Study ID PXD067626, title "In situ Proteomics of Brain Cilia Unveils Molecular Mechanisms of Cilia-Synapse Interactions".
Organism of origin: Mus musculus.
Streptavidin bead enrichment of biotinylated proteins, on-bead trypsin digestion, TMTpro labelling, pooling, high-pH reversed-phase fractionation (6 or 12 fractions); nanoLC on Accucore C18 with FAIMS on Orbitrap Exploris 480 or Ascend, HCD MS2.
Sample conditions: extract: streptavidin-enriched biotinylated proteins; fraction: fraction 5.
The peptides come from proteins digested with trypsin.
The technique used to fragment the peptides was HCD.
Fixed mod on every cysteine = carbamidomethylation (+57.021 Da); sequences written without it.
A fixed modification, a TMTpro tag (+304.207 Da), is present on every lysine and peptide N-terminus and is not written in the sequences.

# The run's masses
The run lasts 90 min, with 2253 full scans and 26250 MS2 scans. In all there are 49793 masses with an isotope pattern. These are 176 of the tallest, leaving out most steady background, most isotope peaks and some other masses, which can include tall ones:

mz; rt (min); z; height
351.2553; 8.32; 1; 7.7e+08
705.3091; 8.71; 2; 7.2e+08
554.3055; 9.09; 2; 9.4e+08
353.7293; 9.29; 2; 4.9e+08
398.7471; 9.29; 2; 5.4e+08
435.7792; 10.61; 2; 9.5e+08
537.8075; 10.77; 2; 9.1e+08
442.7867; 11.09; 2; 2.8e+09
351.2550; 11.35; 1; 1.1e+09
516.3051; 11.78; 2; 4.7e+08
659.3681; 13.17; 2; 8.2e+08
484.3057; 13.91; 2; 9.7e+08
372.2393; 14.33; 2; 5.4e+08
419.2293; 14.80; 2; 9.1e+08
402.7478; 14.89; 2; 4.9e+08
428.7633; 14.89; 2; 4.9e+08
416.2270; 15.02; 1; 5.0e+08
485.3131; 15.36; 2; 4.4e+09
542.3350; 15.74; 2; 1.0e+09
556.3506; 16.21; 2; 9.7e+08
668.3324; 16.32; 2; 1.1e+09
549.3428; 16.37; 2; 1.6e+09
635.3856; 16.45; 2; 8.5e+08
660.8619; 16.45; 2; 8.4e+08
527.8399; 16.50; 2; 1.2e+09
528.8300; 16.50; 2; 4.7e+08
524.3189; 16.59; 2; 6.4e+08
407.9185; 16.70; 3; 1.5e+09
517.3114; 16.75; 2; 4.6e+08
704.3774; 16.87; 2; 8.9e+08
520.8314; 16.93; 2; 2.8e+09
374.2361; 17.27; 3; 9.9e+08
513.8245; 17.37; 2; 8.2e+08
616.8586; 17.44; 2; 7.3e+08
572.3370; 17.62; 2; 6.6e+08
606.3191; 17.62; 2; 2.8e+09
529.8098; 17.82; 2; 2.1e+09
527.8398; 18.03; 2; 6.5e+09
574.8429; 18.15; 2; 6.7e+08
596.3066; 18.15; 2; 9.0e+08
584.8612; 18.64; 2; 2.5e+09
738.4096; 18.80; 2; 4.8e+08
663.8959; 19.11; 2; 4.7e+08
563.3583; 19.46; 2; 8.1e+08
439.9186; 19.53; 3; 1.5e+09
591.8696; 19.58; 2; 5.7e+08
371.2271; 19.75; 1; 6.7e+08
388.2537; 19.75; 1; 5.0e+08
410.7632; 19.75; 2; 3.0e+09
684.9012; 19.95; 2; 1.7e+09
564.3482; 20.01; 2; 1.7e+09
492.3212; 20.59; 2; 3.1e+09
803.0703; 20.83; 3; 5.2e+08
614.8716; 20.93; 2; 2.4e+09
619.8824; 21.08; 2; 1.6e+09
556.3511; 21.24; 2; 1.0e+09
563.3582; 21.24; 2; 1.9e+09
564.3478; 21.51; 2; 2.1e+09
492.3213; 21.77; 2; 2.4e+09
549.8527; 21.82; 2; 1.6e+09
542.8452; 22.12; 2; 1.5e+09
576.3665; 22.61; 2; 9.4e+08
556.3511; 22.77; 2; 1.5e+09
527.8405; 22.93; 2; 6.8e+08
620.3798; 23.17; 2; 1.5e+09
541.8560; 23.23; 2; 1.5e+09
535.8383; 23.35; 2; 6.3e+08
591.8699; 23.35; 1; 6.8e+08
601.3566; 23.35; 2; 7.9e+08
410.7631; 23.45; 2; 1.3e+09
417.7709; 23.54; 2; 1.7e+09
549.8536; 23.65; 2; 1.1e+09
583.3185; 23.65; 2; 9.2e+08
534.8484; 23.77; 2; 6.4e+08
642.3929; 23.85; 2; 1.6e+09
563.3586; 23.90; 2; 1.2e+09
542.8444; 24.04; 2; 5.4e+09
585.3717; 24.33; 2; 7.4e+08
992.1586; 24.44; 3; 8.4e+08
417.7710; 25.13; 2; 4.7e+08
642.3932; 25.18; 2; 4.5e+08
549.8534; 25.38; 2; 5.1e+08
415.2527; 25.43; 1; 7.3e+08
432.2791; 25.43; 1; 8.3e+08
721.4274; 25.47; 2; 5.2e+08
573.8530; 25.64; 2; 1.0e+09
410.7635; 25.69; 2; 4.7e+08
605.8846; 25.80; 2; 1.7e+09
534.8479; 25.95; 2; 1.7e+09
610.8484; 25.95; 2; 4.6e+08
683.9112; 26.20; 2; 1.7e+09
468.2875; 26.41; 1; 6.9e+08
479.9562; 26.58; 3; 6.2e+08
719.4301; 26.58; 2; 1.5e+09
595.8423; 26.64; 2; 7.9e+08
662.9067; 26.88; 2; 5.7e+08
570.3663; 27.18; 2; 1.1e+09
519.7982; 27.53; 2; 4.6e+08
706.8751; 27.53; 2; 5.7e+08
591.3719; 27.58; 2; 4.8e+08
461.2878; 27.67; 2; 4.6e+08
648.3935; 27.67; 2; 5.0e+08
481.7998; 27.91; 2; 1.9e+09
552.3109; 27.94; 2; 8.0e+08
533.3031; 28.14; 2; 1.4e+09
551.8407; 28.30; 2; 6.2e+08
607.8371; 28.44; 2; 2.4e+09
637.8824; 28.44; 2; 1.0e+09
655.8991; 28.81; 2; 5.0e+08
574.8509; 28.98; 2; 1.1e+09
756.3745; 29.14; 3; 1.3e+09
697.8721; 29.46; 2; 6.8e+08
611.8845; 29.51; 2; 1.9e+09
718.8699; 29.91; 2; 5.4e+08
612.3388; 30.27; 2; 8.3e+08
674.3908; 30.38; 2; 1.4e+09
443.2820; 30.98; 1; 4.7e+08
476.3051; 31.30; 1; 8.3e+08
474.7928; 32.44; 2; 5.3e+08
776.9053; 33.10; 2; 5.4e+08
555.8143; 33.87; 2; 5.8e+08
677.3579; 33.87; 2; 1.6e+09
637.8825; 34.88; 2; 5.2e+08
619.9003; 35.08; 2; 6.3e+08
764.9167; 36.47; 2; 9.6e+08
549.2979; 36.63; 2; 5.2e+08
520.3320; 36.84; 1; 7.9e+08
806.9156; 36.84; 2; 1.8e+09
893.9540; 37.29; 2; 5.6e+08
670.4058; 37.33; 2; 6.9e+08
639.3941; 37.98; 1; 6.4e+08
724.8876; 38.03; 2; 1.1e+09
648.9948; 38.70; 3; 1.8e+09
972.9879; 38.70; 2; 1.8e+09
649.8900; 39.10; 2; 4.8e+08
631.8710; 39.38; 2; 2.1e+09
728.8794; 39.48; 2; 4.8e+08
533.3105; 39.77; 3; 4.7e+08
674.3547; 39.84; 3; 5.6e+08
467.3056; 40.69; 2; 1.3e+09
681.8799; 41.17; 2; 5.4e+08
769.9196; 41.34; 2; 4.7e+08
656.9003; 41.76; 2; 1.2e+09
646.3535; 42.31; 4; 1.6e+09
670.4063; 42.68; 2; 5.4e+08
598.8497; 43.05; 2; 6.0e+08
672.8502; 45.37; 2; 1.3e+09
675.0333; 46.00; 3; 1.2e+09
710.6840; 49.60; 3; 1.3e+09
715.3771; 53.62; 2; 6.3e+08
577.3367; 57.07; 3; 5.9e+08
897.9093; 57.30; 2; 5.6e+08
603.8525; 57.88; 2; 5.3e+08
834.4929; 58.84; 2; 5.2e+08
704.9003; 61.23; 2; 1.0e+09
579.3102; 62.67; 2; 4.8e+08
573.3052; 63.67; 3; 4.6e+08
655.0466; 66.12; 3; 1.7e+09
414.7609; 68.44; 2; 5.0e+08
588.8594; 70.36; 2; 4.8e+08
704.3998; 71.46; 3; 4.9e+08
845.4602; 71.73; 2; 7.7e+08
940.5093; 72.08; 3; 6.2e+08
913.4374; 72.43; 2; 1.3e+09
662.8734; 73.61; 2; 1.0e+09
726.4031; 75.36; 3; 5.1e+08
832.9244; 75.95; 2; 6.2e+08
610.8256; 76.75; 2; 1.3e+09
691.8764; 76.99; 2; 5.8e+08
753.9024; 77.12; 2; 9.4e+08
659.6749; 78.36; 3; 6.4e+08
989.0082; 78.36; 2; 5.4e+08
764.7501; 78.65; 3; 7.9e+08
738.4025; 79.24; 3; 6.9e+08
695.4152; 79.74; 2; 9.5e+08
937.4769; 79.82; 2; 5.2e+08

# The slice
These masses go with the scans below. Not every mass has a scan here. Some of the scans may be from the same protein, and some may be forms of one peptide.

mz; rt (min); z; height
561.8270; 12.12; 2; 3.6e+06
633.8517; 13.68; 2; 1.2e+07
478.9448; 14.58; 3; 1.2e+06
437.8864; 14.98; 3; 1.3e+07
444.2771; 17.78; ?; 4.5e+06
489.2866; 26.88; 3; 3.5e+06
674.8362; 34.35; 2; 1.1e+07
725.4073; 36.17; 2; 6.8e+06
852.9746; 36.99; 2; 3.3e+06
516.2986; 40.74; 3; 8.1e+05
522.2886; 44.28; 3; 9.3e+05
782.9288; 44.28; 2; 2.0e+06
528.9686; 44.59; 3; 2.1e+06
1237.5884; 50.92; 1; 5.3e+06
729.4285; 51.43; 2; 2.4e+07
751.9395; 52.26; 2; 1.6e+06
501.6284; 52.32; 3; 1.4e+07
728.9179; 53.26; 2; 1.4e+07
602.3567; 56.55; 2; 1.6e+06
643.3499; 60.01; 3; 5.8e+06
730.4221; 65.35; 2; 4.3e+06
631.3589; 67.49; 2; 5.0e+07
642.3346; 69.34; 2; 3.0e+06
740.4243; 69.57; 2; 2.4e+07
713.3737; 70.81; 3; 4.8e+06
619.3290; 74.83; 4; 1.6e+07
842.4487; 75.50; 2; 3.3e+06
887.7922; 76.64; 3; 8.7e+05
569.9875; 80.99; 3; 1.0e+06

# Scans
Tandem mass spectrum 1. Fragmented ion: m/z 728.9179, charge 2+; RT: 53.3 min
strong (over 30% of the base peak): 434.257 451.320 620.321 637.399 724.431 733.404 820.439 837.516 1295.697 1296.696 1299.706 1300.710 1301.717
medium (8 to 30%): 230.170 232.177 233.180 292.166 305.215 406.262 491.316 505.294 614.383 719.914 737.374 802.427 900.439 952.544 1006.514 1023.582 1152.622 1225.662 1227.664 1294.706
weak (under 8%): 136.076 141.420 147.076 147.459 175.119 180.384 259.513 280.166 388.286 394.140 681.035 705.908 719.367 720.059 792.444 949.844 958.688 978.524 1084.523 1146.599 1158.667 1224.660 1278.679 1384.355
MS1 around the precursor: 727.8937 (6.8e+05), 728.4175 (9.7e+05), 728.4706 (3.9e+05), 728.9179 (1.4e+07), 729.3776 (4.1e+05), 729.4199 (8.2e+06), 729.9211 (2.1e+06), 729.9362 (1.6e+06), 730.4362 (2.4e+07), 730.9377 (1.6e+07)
What it could be:
1. EADLSWK (confidence 99%)
Protein: Eukaryotic translation initiation factor 4 gamma 3 (Eif4g3, Q80XI3)
Fragment matches:
y1: 451.320
y2: 637.399
y3: 724.431
y4: 837.516
y5: 952.544
y6: 1023.582
b1: 434.257
b2: 505.294
b3: 620.321
b4: 733.404
b5: 820.439
b6: 1006.514
b5-H2O: 802.427
a1: 406.262
a5: 792.444
a6: 978.524
p-H2O^2+: 719.914
cleaved tag: 305.215

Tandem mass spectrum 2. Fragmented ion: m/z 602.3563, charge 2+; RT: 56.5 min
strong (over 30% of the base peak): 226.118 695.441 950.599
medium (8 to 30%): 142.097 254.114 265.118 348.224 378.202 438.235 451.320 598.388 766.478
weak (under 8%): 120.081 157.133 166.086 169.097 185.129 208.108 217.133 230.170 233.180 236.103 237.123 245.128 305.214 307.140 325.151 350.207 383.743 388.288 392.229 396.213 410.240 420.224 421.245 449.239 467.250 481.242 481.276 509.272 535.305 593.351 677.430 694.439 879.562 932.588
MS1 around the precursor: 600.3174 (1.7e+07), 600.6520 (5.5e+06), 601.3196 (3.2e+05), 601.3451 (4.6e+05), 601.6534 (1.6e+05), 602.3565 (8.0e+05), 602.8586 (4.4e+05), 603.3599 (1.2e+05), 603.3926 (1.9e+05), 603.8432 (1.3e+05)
What it could be: none found

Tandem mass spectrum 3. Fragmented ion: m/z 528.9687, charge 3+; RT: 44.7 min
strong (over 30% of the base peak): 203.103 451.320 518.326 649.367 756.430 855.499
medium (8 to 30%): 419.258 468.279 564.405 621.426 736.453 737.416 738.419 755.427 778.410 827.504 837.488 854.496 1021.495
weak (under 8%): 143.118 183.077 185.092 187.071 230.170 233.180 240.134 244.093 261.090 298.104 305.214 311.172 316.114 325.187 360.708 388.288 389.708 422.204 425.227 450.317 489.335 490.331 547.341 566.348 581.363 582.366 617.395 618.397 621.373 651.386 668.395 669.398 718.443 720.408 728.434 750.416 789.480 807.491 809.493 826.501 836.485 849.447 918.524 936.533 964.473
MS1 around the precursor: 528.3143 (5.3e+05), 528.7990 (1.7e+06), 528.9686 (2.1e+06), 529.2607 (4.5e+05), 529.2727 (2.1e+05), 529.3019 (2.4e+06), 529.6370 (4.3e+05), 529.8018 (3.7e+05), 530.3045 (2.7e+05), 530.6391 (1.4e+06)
What it could be:
1. NVMEADGIK (confidence 99%)
Protein: Diacylglycerol kinase epsilon (Dgke, Q9R1C6)
Fragment matches:
y1: 451.320
y2: 564.405
y3: 621.426
y4: 736.453
y5: 807.491
y6: 936.533
b1: 419.258
b2: 518.326
b3: 649.367
b4: 778.410
b5: 849.447
b6: 964.473
b7: 1021.495
y4-H2O: 718.443
y5-H2O: 789.480
y6-H2O: 918.524
a2: 490.331
a3: 621.373
a4: 750.416
int(AD): 187.071
int(ADG): 244.093
int(ME): 261.090
int(EAD-H2O): 298.104
int(EAD): 316.114
cleaved tag: 305.214

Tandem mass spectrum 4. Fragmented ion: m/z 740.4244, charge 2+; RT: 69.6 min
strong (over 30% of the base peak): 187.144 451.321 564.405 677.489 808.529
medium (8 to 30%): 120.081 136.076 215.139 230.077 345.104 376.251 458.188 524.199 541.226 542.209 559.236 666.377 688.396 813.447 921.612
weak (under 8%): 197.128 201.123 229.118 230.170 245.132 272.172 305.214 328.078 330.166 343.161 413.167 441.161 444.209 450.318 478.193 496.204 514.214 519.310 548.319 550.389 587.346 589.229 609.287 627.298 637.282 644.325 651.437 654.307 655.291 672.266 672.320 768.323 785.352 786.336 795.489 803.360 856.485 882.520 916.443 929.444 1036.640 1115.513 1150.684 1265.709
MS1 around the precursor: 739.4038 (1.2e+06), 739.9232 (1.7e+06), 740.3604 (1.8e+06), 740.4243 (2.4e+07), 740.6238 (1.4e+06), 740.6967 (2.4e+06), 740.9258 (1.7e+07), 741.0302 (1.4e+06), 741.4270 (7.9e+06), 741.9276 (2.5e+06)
What it could be: not identified

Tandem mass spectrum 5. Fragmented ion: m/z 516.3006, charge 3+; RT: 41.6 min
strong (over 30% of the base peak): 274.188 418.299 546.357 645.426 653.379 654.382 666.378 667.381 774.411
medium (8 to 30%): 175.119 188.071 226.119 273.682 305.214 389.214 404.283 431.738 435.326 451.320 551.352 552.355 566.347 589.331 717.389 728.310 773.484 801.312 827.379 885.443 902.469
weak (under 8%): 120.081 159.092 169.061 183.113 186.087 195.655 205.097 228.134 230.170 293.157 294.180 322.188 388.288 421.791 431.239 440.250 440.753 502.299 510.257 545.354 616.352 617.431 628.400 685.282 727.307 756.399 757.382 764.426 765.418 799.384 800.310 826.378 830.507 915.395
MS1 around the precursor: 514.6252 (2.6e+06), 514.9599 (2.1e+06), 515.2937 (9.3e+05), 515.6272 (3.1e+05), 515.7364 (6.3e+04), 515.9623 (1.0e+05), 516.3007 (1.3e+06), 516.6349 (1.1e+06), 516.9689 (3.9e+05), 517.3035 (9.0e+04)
What it could be:
1. LQVQGQSIDVR (confidence 99%)
Protein: Brain mitochondrial carrier protein 1 (Slc25a14, Q9Z2B2)
Fragment matches:
y1: 175.119
y2: 274.188
y3: 389.214
y4: 502.299
y5: 589.331
y6: 717.389
y7: 774.411
y8: 902.469
b1: 418.299
b2: 546.357
b3: 645.426
b4: 773.484
b5: 830.507
y7-H2O: 756.399
y7-NH3: 757.382
y8-NH3: 885.443
b3-NH3: 628.400
a3: 617.431
int(QG): 186.087
int(QV): 228.134
cleaved tag: 305.214

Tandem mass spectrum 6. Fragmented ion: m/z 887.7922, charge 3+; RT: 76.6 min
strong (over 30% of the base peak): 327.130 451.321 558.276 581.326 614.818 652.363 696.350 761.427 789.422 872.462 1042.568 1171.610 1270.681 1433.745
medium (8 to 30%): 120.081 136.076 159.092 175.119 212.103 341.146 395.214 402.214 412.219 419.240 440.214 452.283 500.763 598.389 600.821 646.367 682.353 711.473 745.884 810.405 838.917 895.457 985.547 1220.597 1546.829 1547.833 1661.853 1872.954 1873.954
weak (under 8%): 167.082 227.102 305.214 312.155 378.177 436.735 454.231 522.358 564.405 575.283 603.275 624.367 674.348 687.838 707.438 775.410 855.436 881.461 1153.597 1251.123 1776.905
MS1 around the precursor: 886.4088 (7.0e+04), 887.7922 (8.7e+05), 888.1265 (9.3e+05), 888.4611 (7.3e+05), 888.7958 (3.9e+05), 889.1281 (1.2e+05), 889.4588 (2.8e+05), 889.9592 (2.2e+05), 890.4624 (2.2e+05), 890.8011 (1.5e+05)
What it could be:
1. FEAHPNDLYVEGLPENIPFR (confidence 99%)
Protein: General transcription factor II-I (Gtf2i, Q9ESZ8)
Fragment matches:
y1: 175.119
y3: 419.240
y5: 646.367
y6: 775.410
y7: 872.462
y7^2+: 436.735
y8: 985.547
y9: 1042.568
y10: 1171.610
y11: 1270.681
y12: 1433.745
y13: 1546.829
y14: 1661.853
y16: 1872.954
b1: 452.283
b2: 581.326
b3: 652.363
b4: 789.422
b4^2+: 395.214
b6^2+: 500.763
b7^2+: 558.276
b8^2+: 614.818
b9^2+: 696.350
b10^2+: 745.884
b11^2+: 810.405
b12^2+: 838.917
b13^2+: 895.457
y3-NH3: 402.214
y7-NH3: 855.436
y10-H2O: 1153.597
b9-NH3^2+: 687.838
a3: 624.367
a4: 761.427
int(PN): 212.103
int(PE): 227.102
int(PND): 327.130
int(PEN): 341.146
int(PNDL): 440.214
int(LPEN): 454.231
int(PNDLY): 603.275
imm(F): 120.081
imm(Y): 136.076
cleaved tag: 305.214
y13 isotope: 1547.833
y16 isotope: 1873.954

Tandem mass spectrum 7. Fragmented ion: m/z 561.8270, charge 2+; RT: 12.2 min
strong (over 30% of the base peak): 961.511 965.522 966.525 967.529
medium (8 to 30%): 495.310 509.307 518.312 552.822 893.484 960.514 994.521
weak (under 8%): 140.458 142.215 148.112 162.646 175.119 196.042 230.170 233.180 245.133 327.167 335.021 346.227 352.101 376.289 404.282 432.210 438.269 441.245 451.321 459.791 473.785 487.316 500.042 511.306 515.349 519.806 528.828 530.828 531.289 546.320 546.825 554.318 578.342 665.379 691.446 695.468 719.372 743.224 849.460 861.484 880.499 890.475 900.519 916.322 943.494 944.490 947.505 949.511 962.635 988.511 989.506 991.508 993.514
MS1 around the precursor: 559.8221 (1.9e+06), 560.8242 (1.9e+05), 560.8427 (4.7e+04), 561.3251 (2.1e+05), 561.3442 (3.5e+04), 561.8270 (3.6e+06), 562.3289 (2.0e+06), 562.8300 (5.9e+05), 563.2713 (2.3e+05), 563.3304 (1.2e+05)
What it could be: no reliable match

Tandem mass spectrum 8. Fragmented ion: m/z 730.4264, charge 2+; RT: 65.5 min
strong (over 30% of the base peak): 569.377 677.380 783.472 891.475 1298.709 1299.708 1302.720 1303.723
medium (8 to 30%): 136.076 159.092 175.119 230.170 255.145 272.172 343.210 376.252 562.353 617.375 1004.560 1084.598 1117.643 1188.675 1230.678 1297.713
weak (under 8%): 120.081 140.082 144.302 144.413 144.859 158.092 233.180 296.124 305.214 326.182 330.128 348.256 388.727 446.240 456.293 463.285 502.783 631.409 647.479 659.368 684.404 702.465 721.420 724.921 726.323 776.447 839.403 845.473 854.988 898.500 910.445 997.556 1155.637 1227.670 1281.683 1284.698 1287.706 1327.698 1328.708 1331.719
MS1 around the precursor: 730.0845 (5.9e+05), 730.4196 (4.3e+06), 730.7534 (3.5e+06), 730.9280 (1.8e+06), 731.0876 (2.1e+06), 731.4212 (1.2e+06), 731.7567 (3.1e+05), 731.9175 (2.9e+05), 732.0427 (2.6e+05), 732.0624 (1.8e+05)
What it could be:
1. ASVDVDLLAPR (confidence 99%)
Protein: Phospholipid phosphatase-related protein type 3 (Plppr3, Q7TPB0)
Fragment matches:
y1: 175.119
y2: 272.172
y3: 343.210
y4: 456.293
y5: 569.377
y6: 684.404
y7: 783.472
y8: 898.500
y10: 1084.598
b1: 376.252
b2: 463.285
b3: 562.353
b4: 677.380
b5: 776.447
b6: 891.475
b7: 1004.560
b8: 1117.643
b9: 1188.675
y1-NH3: 158.092
y2-NH3: 255.145
y3-NH3: 326.182
b4-H2O: 659.368
a1: 348.256
p-H2O^2+: 721.420
int(DVD): 330.128
cleaved tag: 305.214

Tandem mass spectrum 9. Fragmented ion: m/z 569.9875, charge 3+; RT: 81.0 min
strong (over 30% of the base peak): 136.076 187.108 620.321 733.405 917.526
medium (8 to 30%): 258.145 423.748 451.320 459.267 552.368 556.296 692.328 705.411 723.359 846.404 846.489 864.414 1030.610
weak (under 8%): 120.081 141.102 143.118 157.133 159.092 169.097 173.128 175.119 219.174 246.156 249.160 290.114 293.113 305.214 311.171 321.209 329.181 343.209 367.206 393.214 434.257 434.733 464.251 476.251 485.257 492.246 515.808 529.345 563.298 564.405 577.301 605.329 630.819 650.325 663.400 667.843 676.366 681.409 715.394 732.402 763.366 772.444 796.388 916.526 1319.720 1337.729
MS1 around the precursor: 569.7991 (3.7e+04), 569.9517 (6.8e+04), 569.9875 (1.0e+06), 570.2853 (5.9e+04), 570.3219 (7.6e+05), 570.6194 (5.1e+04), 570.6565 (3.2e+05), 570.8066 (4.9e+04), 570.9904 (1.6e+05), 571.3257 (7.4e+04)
What it could be:
1. EEGILALYSGIAPA (confidence 99%)
Protein: Brain mitochondrial carrier protein 1 (Slc25a14, Q9Z2B2)
Fragment matches:
y2: 187.108
y3: 258.145
b1: 434.257
b2: 563.298
b3: 620.321
b4: 733.405
b5: 846.489
b6: 917.526
b7: 1030.610
b10: 1337.729
y2-H2O: 169.097
b4-H2O: 715.394
b10-H2O: 1319.720
a4: 705.411
int(SGIA): 329.181
imm(Y): 136.076
cleaved tag: 305.214

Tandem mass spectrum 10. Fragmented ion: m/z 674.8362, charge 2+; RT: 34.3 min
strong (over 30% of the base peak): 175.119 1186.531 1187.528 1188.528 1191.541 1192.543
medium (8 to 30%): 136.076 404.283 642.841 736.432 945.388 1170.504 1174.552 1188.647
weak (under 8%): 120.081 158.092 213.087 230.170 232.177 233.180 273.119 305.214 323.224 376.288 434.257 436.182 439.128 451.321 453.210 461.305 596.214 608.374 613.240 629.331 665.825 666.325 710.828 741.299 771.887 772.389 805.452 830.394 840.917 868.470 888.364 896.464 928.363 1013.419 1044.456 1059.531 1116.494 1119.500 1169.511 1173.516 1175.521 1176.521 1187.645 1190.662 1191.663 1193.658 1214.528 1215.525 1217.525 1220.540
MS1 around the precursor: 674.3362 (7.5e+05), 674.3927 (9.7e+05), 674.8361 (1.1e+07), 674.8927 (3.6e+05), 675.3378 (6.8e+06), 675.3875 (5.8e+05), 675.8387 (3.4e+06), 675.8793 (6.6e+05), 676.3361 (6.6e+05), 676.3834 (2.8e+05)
What it could be:
1. VGFQCYDR (confidence 99%)
Protein: Phospholipid phosphatase-related protein type 3 (Plppr3, Q7TPB0)
Fragment matches:
y1: 175.119
y3: 453.210
y4: 613.240
y5: 741.299
y6: 888.364
y7: 945.388
b1: 404.283
b2: 461.305
b3: 608.374
b4: 736.432
b5: 896.464
b6: 1059.531
b7: 1174.552
y1-NH3: 158.092
y2-NH3: 273.119
y3-NH3: 436.182
y4-NH3: 596.214
y7-NH3: 928.363
a1: 376.288
a5: 868.470
p-H2O^2+: 665.825
p-NH3^2+: 666.325
int(CYD): 439.128
imm(F): 120.081
imm(Y): 136.076
cleaved tag: 305.214

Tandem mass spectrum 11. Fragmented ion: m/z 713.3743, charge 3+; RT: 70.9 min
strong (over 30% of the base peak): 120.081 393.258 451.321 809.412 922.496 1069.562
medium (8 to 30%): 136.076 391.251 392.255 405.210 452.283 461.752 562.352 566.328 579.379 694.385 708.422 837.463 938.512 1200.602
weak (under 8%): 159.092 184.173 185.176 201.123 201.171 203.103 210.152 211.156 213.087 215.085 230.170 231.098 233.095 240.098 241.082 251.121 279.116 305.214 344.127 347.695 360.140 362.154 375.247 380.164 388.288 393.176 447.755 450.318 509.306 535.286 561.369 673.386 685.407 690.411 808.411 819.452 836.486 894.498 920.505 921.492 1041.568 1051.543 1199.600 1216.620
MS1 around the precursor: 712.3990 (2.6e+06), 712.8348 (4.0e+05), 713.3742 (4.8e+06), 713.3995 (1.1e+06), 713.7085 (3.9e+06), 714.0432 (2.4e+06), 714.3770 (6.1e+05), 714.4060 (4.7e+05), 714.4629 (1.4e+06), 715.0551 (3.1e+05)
What it could be:
1. FGGQDIFMTEEQK (confidence 99%)
Protein: Sodium channel protein type 2 subunit alpha (Scn2a, B1AWN6) (or a close relative)
Fragment matches:
y1: 451.321
y2: 579.379
y3: 708.422
y4: 837.463
y5: 938.512
y7: 1216.620
b1: 452.283
b2: 509.306
b3: 566.328
b4: 694.385
b5: 809.412
b6: 922.496
b7: 1069.562
b8: 1200.602
y2-H2O: 561.369
y2-NH3: 562.352
y3-H2O: 690.411
y4-H2O: 819.452
y5-H2O: 920.505
y5-NH3: 921.492
y7-NH3: 1199.600
a6: 894.498
a7: 1041.568
int(TE-CO): 203.103
int(TE-H2O): 213.087
int(MT-H2O): 215.085
int(TE): 231.098
int(MT): 233.095
int(FM-CO): 251.121
int(FM): 279.116
int(TEE): 360.140
int(FMT-H2O): 362.154
int(FMT): 380.164
imm(F): 120.081
cleaved tag: 305.214

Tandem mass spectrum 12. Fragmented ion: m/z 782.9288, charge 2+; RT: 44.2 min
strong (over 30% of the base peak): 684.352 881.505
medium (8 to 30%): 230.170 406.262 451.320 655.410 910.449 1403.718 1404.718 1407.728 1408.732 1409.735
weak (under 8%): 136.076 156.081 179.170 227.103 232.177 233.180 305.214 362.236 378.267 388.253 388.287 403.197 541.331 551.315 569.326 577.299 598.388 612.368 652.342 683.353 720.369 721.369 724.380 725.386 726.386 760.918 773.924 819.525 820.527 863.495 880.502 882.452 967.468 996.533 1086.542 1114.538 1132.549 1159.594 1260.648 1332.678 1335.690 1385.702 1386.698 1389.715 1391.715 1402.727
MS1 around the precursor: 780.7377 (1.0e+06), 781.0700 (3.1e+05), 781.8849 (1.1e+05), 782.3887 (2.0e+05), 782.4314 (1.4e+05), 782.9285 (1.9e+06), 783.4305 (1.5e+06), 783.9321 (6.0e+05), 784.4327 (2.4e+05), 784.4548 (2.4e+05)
What it could be:
1. TYDPEGFK (confidence 99%)
Protein: Diphosphoinositol polyphosphate phosphohydrolase 3-alpha (Nudt10, P0C027)
Fragment matches:
y1: 451.320
y2: 598.388
y3: 655.410
y5: 881.505
y6: 996.533
y7: 1159.594
b1: 406.262
b2: 569.326
b3: 684.352
b5: 910.449
b6: 967.468
b7: 1114.538
y5-H2O: 863.495
b2-H2O: 551.315
a1: 378.267
a2: 541.331
a5: 882.452
a7: 1086.542
p-H2O^2+: 773.924
int(PE): 227.103
imm(Y): 136.076
cleaved tag: 305.214

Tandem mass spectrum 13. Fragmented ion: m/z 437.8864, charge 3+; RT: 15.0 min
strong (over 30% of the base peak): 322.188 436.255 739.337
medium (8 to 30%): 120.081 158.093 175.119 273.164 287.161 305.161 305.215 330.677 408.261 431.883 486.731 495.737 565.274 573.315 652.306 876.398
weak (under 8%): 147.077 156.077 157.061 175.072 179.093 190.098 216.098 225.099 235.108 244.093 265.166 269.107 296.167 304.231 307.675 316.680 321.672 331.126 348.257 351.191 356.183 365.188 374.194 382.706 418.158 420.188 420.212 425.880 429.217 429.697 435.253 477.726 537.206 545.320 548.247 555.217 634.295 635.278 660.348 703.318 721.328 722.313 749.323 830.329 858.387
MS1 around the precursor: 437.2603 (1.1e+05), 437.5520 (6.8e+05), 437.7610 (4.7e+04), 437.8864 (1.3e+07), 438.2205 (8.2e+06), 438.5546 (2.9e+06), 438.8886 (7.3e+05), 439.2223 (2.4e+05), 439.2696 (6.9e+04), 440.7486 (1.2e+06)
What it could be:
1. MHSSQDFR (confidence 99%)
Protein: Protein CEBPZOS (Cebpzos, Q8BTE5)
Fragment matches:
y1: 175.119
y2: 322.188
y4: 565.274
y5: 652.306
y6: 739.337
y7: 876.398
b1: 436.255
b2: 573.315
b2^2+: 287.161
b3: 660.348
b3^2+: 330.677
b4^2+: 374.194
b6^2+: 495.737
y1-NH3: 158.093
y2-NH3: 305.161
y3-NH3: 420.188
y4-NH3: 548.247
y5-H2O: 634.295
y5-NH3: 635.278
y6-H2O: 721.328
y6-NH3: 722.313
y7-H2O: 858.387
y7-H2O^2+: 429.697
b3-H2O^2+: 321.672
b4-H2O^2+: 365.188
b5-H2O^2+: 429.217
b6-H2O^2+: 486.731
a1: 408.261
a2: 545.320
p-H2O^3+: 431.883
int(SS-CO): 147.077
int(SS-H2O): 157.061
int(SS): 175.072
int(SQ): 216.098
int(HS): 225.099
int(QD): 244.093
int(SQD): 331.126
int(SSQD): 418.158
imm(F): 120.081
cleaved tag: 305.215

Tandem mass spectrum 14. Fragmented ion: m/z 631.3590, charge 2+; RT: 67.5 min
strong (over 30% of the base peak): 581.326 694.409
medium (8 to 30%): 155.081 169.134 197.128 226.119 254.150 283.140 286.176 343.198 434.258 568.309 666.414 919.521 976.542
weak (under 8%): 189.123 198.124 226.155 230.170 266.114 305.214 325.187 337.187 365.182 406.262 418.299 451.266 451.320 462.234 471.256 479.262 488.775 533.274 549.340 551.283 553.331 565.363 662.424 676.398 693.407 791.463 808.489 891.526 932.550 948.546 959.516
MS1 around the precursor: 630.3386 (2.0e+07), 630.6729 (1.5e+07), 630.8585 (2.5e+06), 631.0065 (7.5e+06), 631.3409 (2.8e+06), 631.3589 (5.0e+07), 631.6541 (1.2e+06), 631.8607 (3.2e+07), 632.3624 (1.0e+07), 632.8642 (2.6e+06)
What it could be:
1. EFLPQGPVA (confidence 99%)
Protein: Methylglutaconyl-CoA hydratase, mitochondrial (Auh, Q9JLZ3)
Fragment matches:
y2: 189.123
y3: 286.176
y4: 343.198
y5: 471.256
y6: 568.309
b1: 434.258
b2: 581.326
b3: 694.409
b4: 791.463
b5: 919.521
b6: 976.542
y4-H2O: 325.187
y6-NH3: 551.283
b3-H2O: 676.398
b6-NH3: 959.516
a1: 406.262
a2: 553.331
a3: 666.414
a5: 891.526
a6: 948.546
int(GP): 155.081
int(PV-CO): 169.134
int(PV): 197.128
int(PQ-CO): 198.124
int(PQ): 226.119
int(GPV): 254.150
int(PQG): 283.140
int(PQGPV): 479.262
cleaved tag: 305.214

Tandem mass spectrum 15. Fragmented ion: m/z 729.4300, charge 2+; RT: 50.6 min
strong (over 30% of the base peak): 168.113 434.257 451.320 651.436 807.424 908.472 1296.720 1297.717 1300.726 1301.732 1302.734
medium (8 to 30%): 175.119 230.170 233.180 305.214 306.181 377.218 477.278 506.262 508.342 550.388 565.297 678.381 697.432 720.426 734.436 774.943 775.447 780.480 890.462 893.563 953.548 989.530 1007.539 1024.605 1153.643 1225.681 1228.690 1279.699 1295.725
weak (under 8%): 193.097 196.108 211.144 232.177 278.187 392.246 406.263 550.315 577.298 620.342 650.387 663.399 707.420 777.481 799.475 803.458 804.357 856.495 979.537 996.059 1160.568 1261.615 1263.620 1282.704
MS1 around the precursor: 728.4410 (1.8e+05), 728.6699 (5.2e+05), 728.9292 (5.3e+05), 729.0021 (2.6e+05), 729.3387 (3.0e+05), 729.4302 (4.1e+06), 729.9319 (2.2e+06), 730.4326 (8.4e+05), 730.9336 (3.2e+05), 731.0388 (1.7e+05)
What it could be:
1. EMLETVK (confidence 99%)
Protein: Eukaryotic translation initiation factor 4 gamma 3 (Eif4g3, Q80XI3)
Fragment matches:
y1: 451.320
y2: 550.388
y3: 651.436
y4: 780.480
y5: 893.563
y6: 1024.605
b1: 434.257
b2: 565.297
b3: 678.381
b4: 807.424
b5: 908.472
b6: 1007.539
b5-H2O: 890.462
b6-H2O: 989.530
a1: 406.263
a3: 650.387
p-H2O^2+: 720.426
cleaved tag: 305.214

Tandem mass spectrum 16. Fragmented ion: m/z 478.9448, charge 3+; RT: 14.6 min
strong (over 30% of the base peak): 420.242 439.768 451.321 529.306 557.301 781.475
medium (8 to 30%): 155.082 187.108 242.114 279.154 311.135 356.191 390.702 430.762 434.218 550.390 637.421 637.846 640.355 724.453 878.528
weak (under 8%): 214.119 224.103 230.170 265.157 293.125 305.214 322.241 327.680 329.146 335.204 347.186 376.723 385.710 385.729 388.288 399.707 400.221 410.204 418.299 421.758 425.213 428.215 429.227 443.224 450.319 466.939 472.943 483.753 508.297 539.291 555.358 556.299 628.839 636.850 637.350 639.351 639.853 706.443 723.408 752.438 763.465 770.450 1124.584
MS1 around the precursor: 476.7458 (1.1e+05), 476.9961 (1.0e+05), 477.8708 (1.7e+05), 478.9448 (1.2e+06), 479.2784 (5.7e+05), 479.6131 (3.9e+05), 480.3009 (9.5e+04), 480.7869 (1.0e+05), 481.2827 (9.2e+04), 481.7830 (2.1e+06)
What it could be:
1. DHPGSSVK (confidence 99%)
Protein: Sodium channel protein type 2 subunit alpha (Scn2a, B1AWN6)
Fragment matches:
y1: 451.321
y2: 550.390
y3: 637.421
y4: 724.453
y5: 781.475
y6: 878.528
y6^2+: 439.768
y7^2+: 508.297
b1: 420.242
b2: 557.301
b2^2+: 279.154
b3^2+: 327.680
b4^2+: 356.191
b5^2+: 399.707
b6^2+: 443.224
y4-H2O: 706.443
y5-H2O: 763.465
y6-H2O^2+: 430.762
b2-H2O: 539.291
b4-H2O^2+: 347.186
b5-H2O^2+: 390.702
b6-H2O^2+: 434.218
b7-H2O^2+: 483.753
a2: 529.306
p-H2O^3+: 472.943
int(PG): 155.082
int(SV): 187.108
int(PGS-H2O): 224.103
int(PGS): 242.114
int(PGSS): 329.146
int(PGSSV): 428.215
cleaved tag: 305.214

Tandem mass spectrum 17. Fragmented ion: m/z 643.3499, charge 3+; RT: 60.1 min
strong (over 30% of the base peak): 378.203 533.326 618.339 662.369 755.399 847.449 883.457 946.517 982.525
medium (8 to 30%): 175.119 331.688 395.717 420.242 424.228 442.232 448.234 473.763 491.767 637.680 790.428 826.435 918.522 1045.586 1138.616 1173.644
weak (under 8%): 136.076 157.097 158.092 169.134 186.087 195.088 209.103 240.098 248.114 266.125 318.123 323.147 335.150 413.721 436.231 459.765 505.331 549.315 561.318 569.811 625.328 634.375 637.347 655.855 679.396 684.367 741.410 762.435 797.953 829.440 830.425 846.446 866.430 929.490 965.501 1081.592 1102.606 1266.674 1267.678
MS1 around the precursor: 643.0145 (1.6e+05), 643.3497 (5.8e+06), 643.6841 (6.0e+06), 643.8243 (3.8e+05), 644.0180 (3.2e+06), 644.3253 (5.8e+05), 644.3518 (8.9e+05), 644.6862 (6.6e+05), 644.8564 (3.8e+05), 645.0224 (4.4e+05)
What it could be:
1. DLEQGVVGAHGLLCR (confidence 99%)
Protein: Glyoxylate reductase/hydroxypyruvate reductase (Grhpr, Q91Z53)
Fragment matches:
y1: 175.119
y2: 335.150
y3: 448.234
y4: 561.318
y5: 618.339
y6: 755.399
y6^2+: 378.203
y7: 826.435
y7^2+: 413.721
y8: 883.457
y8^2+: 442.232
y9: 982.525
y9^2+: 491.767
y10: 1081.592
y11: 1138.616
y11^2+: 569.811
y12: 1266.674
b1: 420.242
b2: 533.326
b3: 662.369
b4: 790.428
b5: 847.449
b6: 946.517
b7: 1045.586
b8: 1102.606
b9: 1173.644
b10^2+: 655.855
b11^2+: 684.367
y1-NH3: 158.092
y2-NH3: 318.123
y8-NH3: 866.430
y9-NH3: 965.501
y12-NH3^2+: 625.328
b5-H2O: 829.440
b5-NH3: 830.425
b6-NH3: 929.490
a2: 505.331
a3: 634.375
a4: 762.435
a6: 918.522
p-H2O^3+: 637.347
p-NH3^3+: 637.680
int(GV): 157.097
int(QG): 186.087
int(HG): 195.088
int(AH): 209.103
int(GAH): 266.125
int(GAHG): 323.147
y12 isotope: 1267.678

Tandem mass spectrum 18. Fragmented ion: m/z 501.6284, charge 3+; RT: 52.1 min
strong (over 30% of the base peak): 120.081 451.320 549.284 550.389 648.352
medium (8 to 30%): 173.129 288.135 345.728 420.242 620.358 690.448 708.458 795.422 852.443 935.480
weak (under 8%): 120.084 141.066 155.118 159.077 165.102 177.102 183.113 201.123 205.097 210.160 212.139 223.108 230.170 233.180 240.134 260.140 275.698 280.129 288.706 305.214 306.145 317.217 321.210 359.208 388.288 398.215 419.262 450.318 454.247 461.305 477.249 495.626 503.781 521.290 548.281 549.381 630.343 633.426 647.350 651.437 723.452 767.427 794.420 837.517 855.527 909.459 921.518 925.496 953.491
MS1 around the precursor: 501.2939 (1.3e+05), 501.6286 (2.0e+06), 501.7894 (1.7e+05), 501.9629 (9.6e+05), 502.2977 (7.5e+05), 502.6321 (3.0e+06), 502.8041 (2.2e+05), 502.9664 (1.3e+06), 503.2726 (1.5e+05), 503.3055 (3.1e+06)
What it could be:
1. DEVFGTVK (confidence 99%)
Protein: Twinfilin-1 (Twf1, Q91YR1)
Fragment matches:
y1: 451.320
y2: 550.389
y2^2+: 275.698
y3: 651.437
y4: 708.458
y5: 855.527
b1: 420.242
b2: 549.284
b3: 648.352
b4: 795.422
b5: 852.443
b6: 953.491
y3-H2O: 633.426
y3-H2O^2+: 317.217
y4-H2O: 690.448
y4-H2O^2+: 345.728
y5-H2O: 837.517
y5-H2O^2+: 419.262
b3-H2O: 630.343
b6-H2O: 935.480
a2: 521.290
a3: 620.358
a4: 767.427
a6: 925.496
p-H2O^3+: 495.626
int(GT-H2O): 141.066
int(GT): 159.077
int(TV-CO): 173.129
int(FG-CO): 177.102
int(TV-H2O): 183.113
int(TV): 201.123
int(FG): 205.097
int(FGT-H2O): 288.135
int(FGT): 306.145
imm(F): 120.081
cleaved tag: 305.214

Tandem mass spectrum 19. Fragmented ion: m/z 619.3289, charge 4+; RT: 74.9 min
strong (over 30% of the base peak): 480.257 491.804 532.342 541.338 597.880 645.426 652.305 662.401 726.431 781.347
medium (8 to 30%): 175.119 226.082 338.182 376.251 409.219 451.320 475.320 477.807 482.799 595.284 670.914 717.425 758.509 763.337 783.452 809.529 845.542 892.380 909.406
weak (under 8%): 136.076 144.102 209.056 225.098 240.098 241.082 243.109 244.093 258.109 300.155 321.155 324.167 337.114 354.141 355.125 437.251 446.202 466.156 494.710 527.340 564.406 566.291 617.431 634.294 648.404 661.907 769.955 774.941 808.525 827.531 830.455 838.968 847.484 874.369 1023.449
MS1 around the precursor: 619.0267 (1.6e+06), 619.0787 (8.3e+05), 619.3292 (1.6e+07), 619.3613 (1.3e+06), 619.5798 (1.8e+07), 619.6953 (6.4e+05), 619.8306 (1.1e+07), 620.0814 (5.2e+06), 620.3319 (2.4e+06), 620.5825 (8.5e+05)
What it could be:
1. AVGLISHVLEQNQEGDAAYR (confidence 99%)
Protein: Methylglutaconyl-CoA hydratase, mitochondrial (Auh, Q9JLZ3)
Fragment matches:
y1: 175.119
y2: 338.182
y3: 409.219
y4: 480.257
y5: 595.284
y6: 652.305
y7: 781.347
y8: 909.406
y9: 1023.449
b1: 376.251
b2: 475.320
b3: 532.342
b4: 645.426
b5: 758.509
b6: 845.542
b7^2+: 491.804
b8^2+: 541.338
b9^2+: 597.880
b10^2+: 662.401
b11^2+: 726.431
b12^2+: 783.452
b13^2+: 847.484
y2-NH3: 321.155
y6-H2O: 634.294
y7-H2O: 763.337
y8-NH3: 892.380
y8-H2O^2+: 446.202
b6-H2O: 827.531
b7-H2O^2+: 482.799
b11-H2O^2+: 717.425
b12-NH3^2+: 774.941
b13-NH3^2+: 838.968
a4: 617.431
int(SH): 225.098
int(EQ-H2O): 240.098
int(QN): 243.109
int(GDA): 244.093
int(EQ): 258.109
int(SHV): 324.167
int(ISHV): 437.251
imm(Y): 136.076

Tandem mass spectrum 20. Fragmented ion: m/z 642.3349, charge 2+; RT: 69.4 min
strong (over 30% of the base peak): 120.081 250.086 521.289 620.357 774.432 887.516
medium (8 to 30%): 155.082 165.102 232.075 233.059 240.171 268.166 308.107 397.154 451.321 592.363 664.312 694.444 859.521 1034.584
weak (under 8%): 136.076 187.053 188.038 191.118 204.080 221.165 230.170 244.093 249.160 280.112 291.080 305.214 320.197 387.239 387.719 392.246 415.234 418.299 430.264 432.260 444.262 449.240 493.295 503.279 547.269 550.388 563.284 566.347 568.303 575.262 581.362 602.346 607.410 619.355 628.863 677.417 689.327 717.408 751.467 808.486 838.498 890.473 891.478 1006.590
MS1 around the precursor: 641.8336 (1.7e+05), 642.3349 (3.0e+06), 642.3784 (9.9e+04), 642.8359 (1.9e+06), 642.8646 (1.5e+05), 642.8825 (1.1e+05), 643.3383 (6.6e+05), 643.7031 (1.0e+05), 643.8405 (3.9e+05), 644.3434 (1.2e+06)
What it could be:
1. SEVPGIFCA (confidence 99%)
Protein: Methylglutaconyl-CoA hydratase, mitochondrial (Auh, Q9JLZ3)
Fragment matches:
y2: 250.086
y3: 397.154
y6: 664.312
b1: 392.246
b2: 521.289
b3: 620.357
b4: 717.408
b5: 774.432
b6: 887.516
b7: 1034.584
y2-H2O: 232.075
b2-H2O: 503.279
b3-H2O: 602.346
a2: 493.295
a3: 592.363
a6: 859.521
a7: 1006.590
int(PG): 155.082
int(PGI): 268.166
int(FC-CO): 280.112
int(FC): 308.107
int(PGIF): 415.234
int(PGIFC): 575.262
imm(F): 120.081
cleaved tag: 305.214

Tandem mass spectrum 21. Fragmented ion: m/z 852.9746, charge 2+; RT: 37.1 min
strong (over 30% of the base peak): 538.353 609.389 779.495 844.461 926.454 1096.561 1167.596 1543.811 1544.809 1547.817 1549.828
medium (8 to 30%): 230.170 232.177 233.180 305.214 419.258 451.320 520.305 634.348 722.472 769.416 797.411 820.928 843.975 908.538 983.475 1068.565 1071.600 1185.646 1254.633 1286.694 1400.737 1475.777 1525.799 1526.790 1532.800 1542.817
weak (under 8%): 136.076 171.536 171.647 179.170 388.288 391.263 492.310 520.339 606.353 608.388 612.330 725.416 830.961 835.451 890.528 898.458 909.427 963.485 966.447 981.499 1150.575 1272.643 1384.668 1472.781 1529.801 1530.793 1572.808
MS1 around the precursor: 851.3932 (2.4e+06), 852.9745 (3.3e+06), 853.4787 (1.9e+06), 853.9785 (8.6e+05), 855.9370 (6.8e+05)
What it could be:
1. NTNYEGLASK (confidence 99%)
Protein: Diacylglycerol kinase epsilon (Dgke, Q9R1C6)
Fragment matches:
y1: 451.320
y2: 538.353
y3: 609.389
y4: 722.472
y5: 779.495
y6: 908.538
y7: 1071.600
y8: 1185.646
y9: 1286.694
b1: 419.258
b2: 520.305
b3: 634.348
b4: 797.411
b5: 926.454
b6: 983.475
b7: 1096.561
b8: 1167.596
b9: 1254.633
y2-H2O: 520.339
y6-H2O: 890.528
b5-NH3: 909.427
b6-NH3: 966.447
b8-NH3: 1150.575
a1: 391.263
a2: 492.310
a3: 606.353
a4: 769.416
a5: 898.458
a7: 1068.565
p-H2O^2+: 843.975
p-NH3^2+: 844.461
imm(Y): 136.076
cleaved tag: 305.214

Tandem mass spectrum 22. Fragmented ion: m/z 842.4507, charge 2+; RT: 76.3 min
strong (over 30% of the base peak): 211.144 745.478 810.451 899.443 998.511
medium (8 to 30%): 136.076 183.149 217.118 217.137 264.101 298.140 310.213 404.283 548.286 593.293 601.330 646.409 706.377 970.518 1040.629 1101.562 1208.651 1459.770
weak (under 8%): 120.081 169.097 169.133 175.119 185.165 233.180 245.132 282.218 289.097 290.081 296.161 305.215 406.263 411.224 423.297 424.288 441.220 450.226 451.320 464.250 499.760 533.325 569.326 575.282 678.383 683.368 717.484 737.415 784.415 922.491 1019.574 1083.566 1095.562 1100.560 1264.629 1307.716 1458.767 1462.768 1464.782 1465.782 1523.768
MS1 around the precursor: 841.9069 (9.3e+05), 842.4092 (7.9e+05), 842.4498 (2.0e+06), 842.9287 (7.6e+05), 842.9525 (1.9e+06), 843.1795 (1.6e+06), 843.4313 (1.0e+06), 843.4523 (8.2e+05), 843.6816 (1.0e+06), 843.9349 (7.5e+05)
What it could be:
1. TYNTDVPLVLMN (confidence 99%)
Protein: UTP--glucose-1-phosphate uridylyltransferase (Ugp2, Q91ZJ5)
Fragment matches:
y2: 264.101
b1: 406.263
b2: 569.326
b3: 683.368
b4: 784.415
b5: 899.443
b6: 998.511
b7: 1095.562
b8: 1208.651
b9: 1307.716
a6: 970.518
int(VPL): 310.213
int(PLVL): 423.297
imm(Y): 136.076
cleaved tag: 305.215

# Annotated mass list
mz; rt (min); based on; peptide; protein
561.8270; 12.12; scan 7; unlabelled; -
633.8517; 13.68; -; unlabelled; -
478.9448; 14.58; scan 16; DHPGSSVK; Scn2a
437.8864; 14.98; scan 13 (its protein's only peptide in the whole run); MHSSQDFR; Cebpzos (rests on one peptide)
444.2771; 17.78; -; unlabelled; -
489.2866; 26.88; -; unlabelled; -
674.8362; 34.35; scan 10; VGFQCYDR; Plppr3
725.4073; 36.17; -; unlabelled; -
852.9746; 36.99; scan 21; NTNYEGLASK; Dgke
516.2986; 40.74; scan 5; LQVQGQSIDVR; Slc25a14
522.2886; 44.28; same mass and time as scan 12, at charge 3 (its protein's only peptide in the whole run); TYDPEGFK; Nudt10 (rests on one peptide)
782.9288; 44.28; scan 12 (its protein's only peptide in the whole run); TYDPEGFK; Nudt10 (rests on one peptide)
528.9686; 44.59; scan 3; NVMEADGIK; Dgke
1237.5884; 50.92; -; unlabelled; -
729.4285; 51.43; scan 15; EMLETVK; Eif4g3
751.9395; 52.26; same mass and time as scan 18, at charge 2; DEVFGTVK; Twf1
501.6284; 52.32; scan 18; DEVFGTVK; Twf1
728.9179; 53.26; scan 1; EADLSWK; Eif4g3
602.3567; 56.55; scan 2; unlabelled; -
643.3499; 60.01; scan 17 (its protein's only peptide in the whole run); DLEQGVVGAHGLLCR; Grhpr (rests on one peptide)
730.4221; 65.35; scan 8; ASVDVDLLAPR; Plppr3
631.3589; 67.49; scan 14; EFLPQGPVA; Auh
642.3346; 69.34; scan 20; SEVPGIFCA; Auh
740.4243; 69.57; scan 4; unlabelled; -
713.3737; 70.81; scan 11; FGGQDIFMTEEQK; Scn2a (or a close relative)
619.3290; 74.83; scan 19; AVGLISHVLEQNQEGDAAYR; Auh
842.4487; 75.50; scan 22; TYNTDVPLVLMN; Ugp2
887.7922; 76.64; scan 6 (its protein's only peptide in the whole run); FEAHPNDLYVEGLPENIPFR; Gtf2i (rests on one peptide)
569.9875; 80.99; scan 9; EEGILALYSGIAPA; Slc25a14

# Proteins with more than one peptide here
- Scans 1 and 15: 2 peptides of Eukaryotic translation initiation factor 4 gamma 3 (Eif4g3, Q80XI3). These scans cover residues 1166-1172 and 1372-1378 of its 1579 residues.
- Scans 3 and 21: 2 peptides of Diacylglycerol kinase epsilon (Dgke, Q9R1C6). These scans cover residues 200-209 and 335-343 of its 564 residues.
- Scans 5 and 9: 2 peptides of Brain mitochondrial carrier protein 1 (Slc25a14, Q9Z2B2). These scans cover residues 68-78 and 97-110 of its 325 residues.
- Scans 8 and 10: 2 peptides of Phospholipid phosphatase-related protein type 3 (Plppr3, Q7TPB0). These scans cover residues 50-57 and 350-360 of its 716 residues.
- Scans 11 and 16: 2 peptides of Sodium channel protein type 2 subunit alpha (Scn2a, B1AWN6). These scans cover residues 1484-1496 and 1737-1744 of its 2006 residues. 1 of the peptides could also come from a close relative.
- Scans 14, 19 and 20: 3 peptides of Methylglutaconyl-CoA hydratase, mitochondrial (Auh, Q9JLZ3). These scans cover residues 106-114, 225-244 and 252-260 of its 314 residues.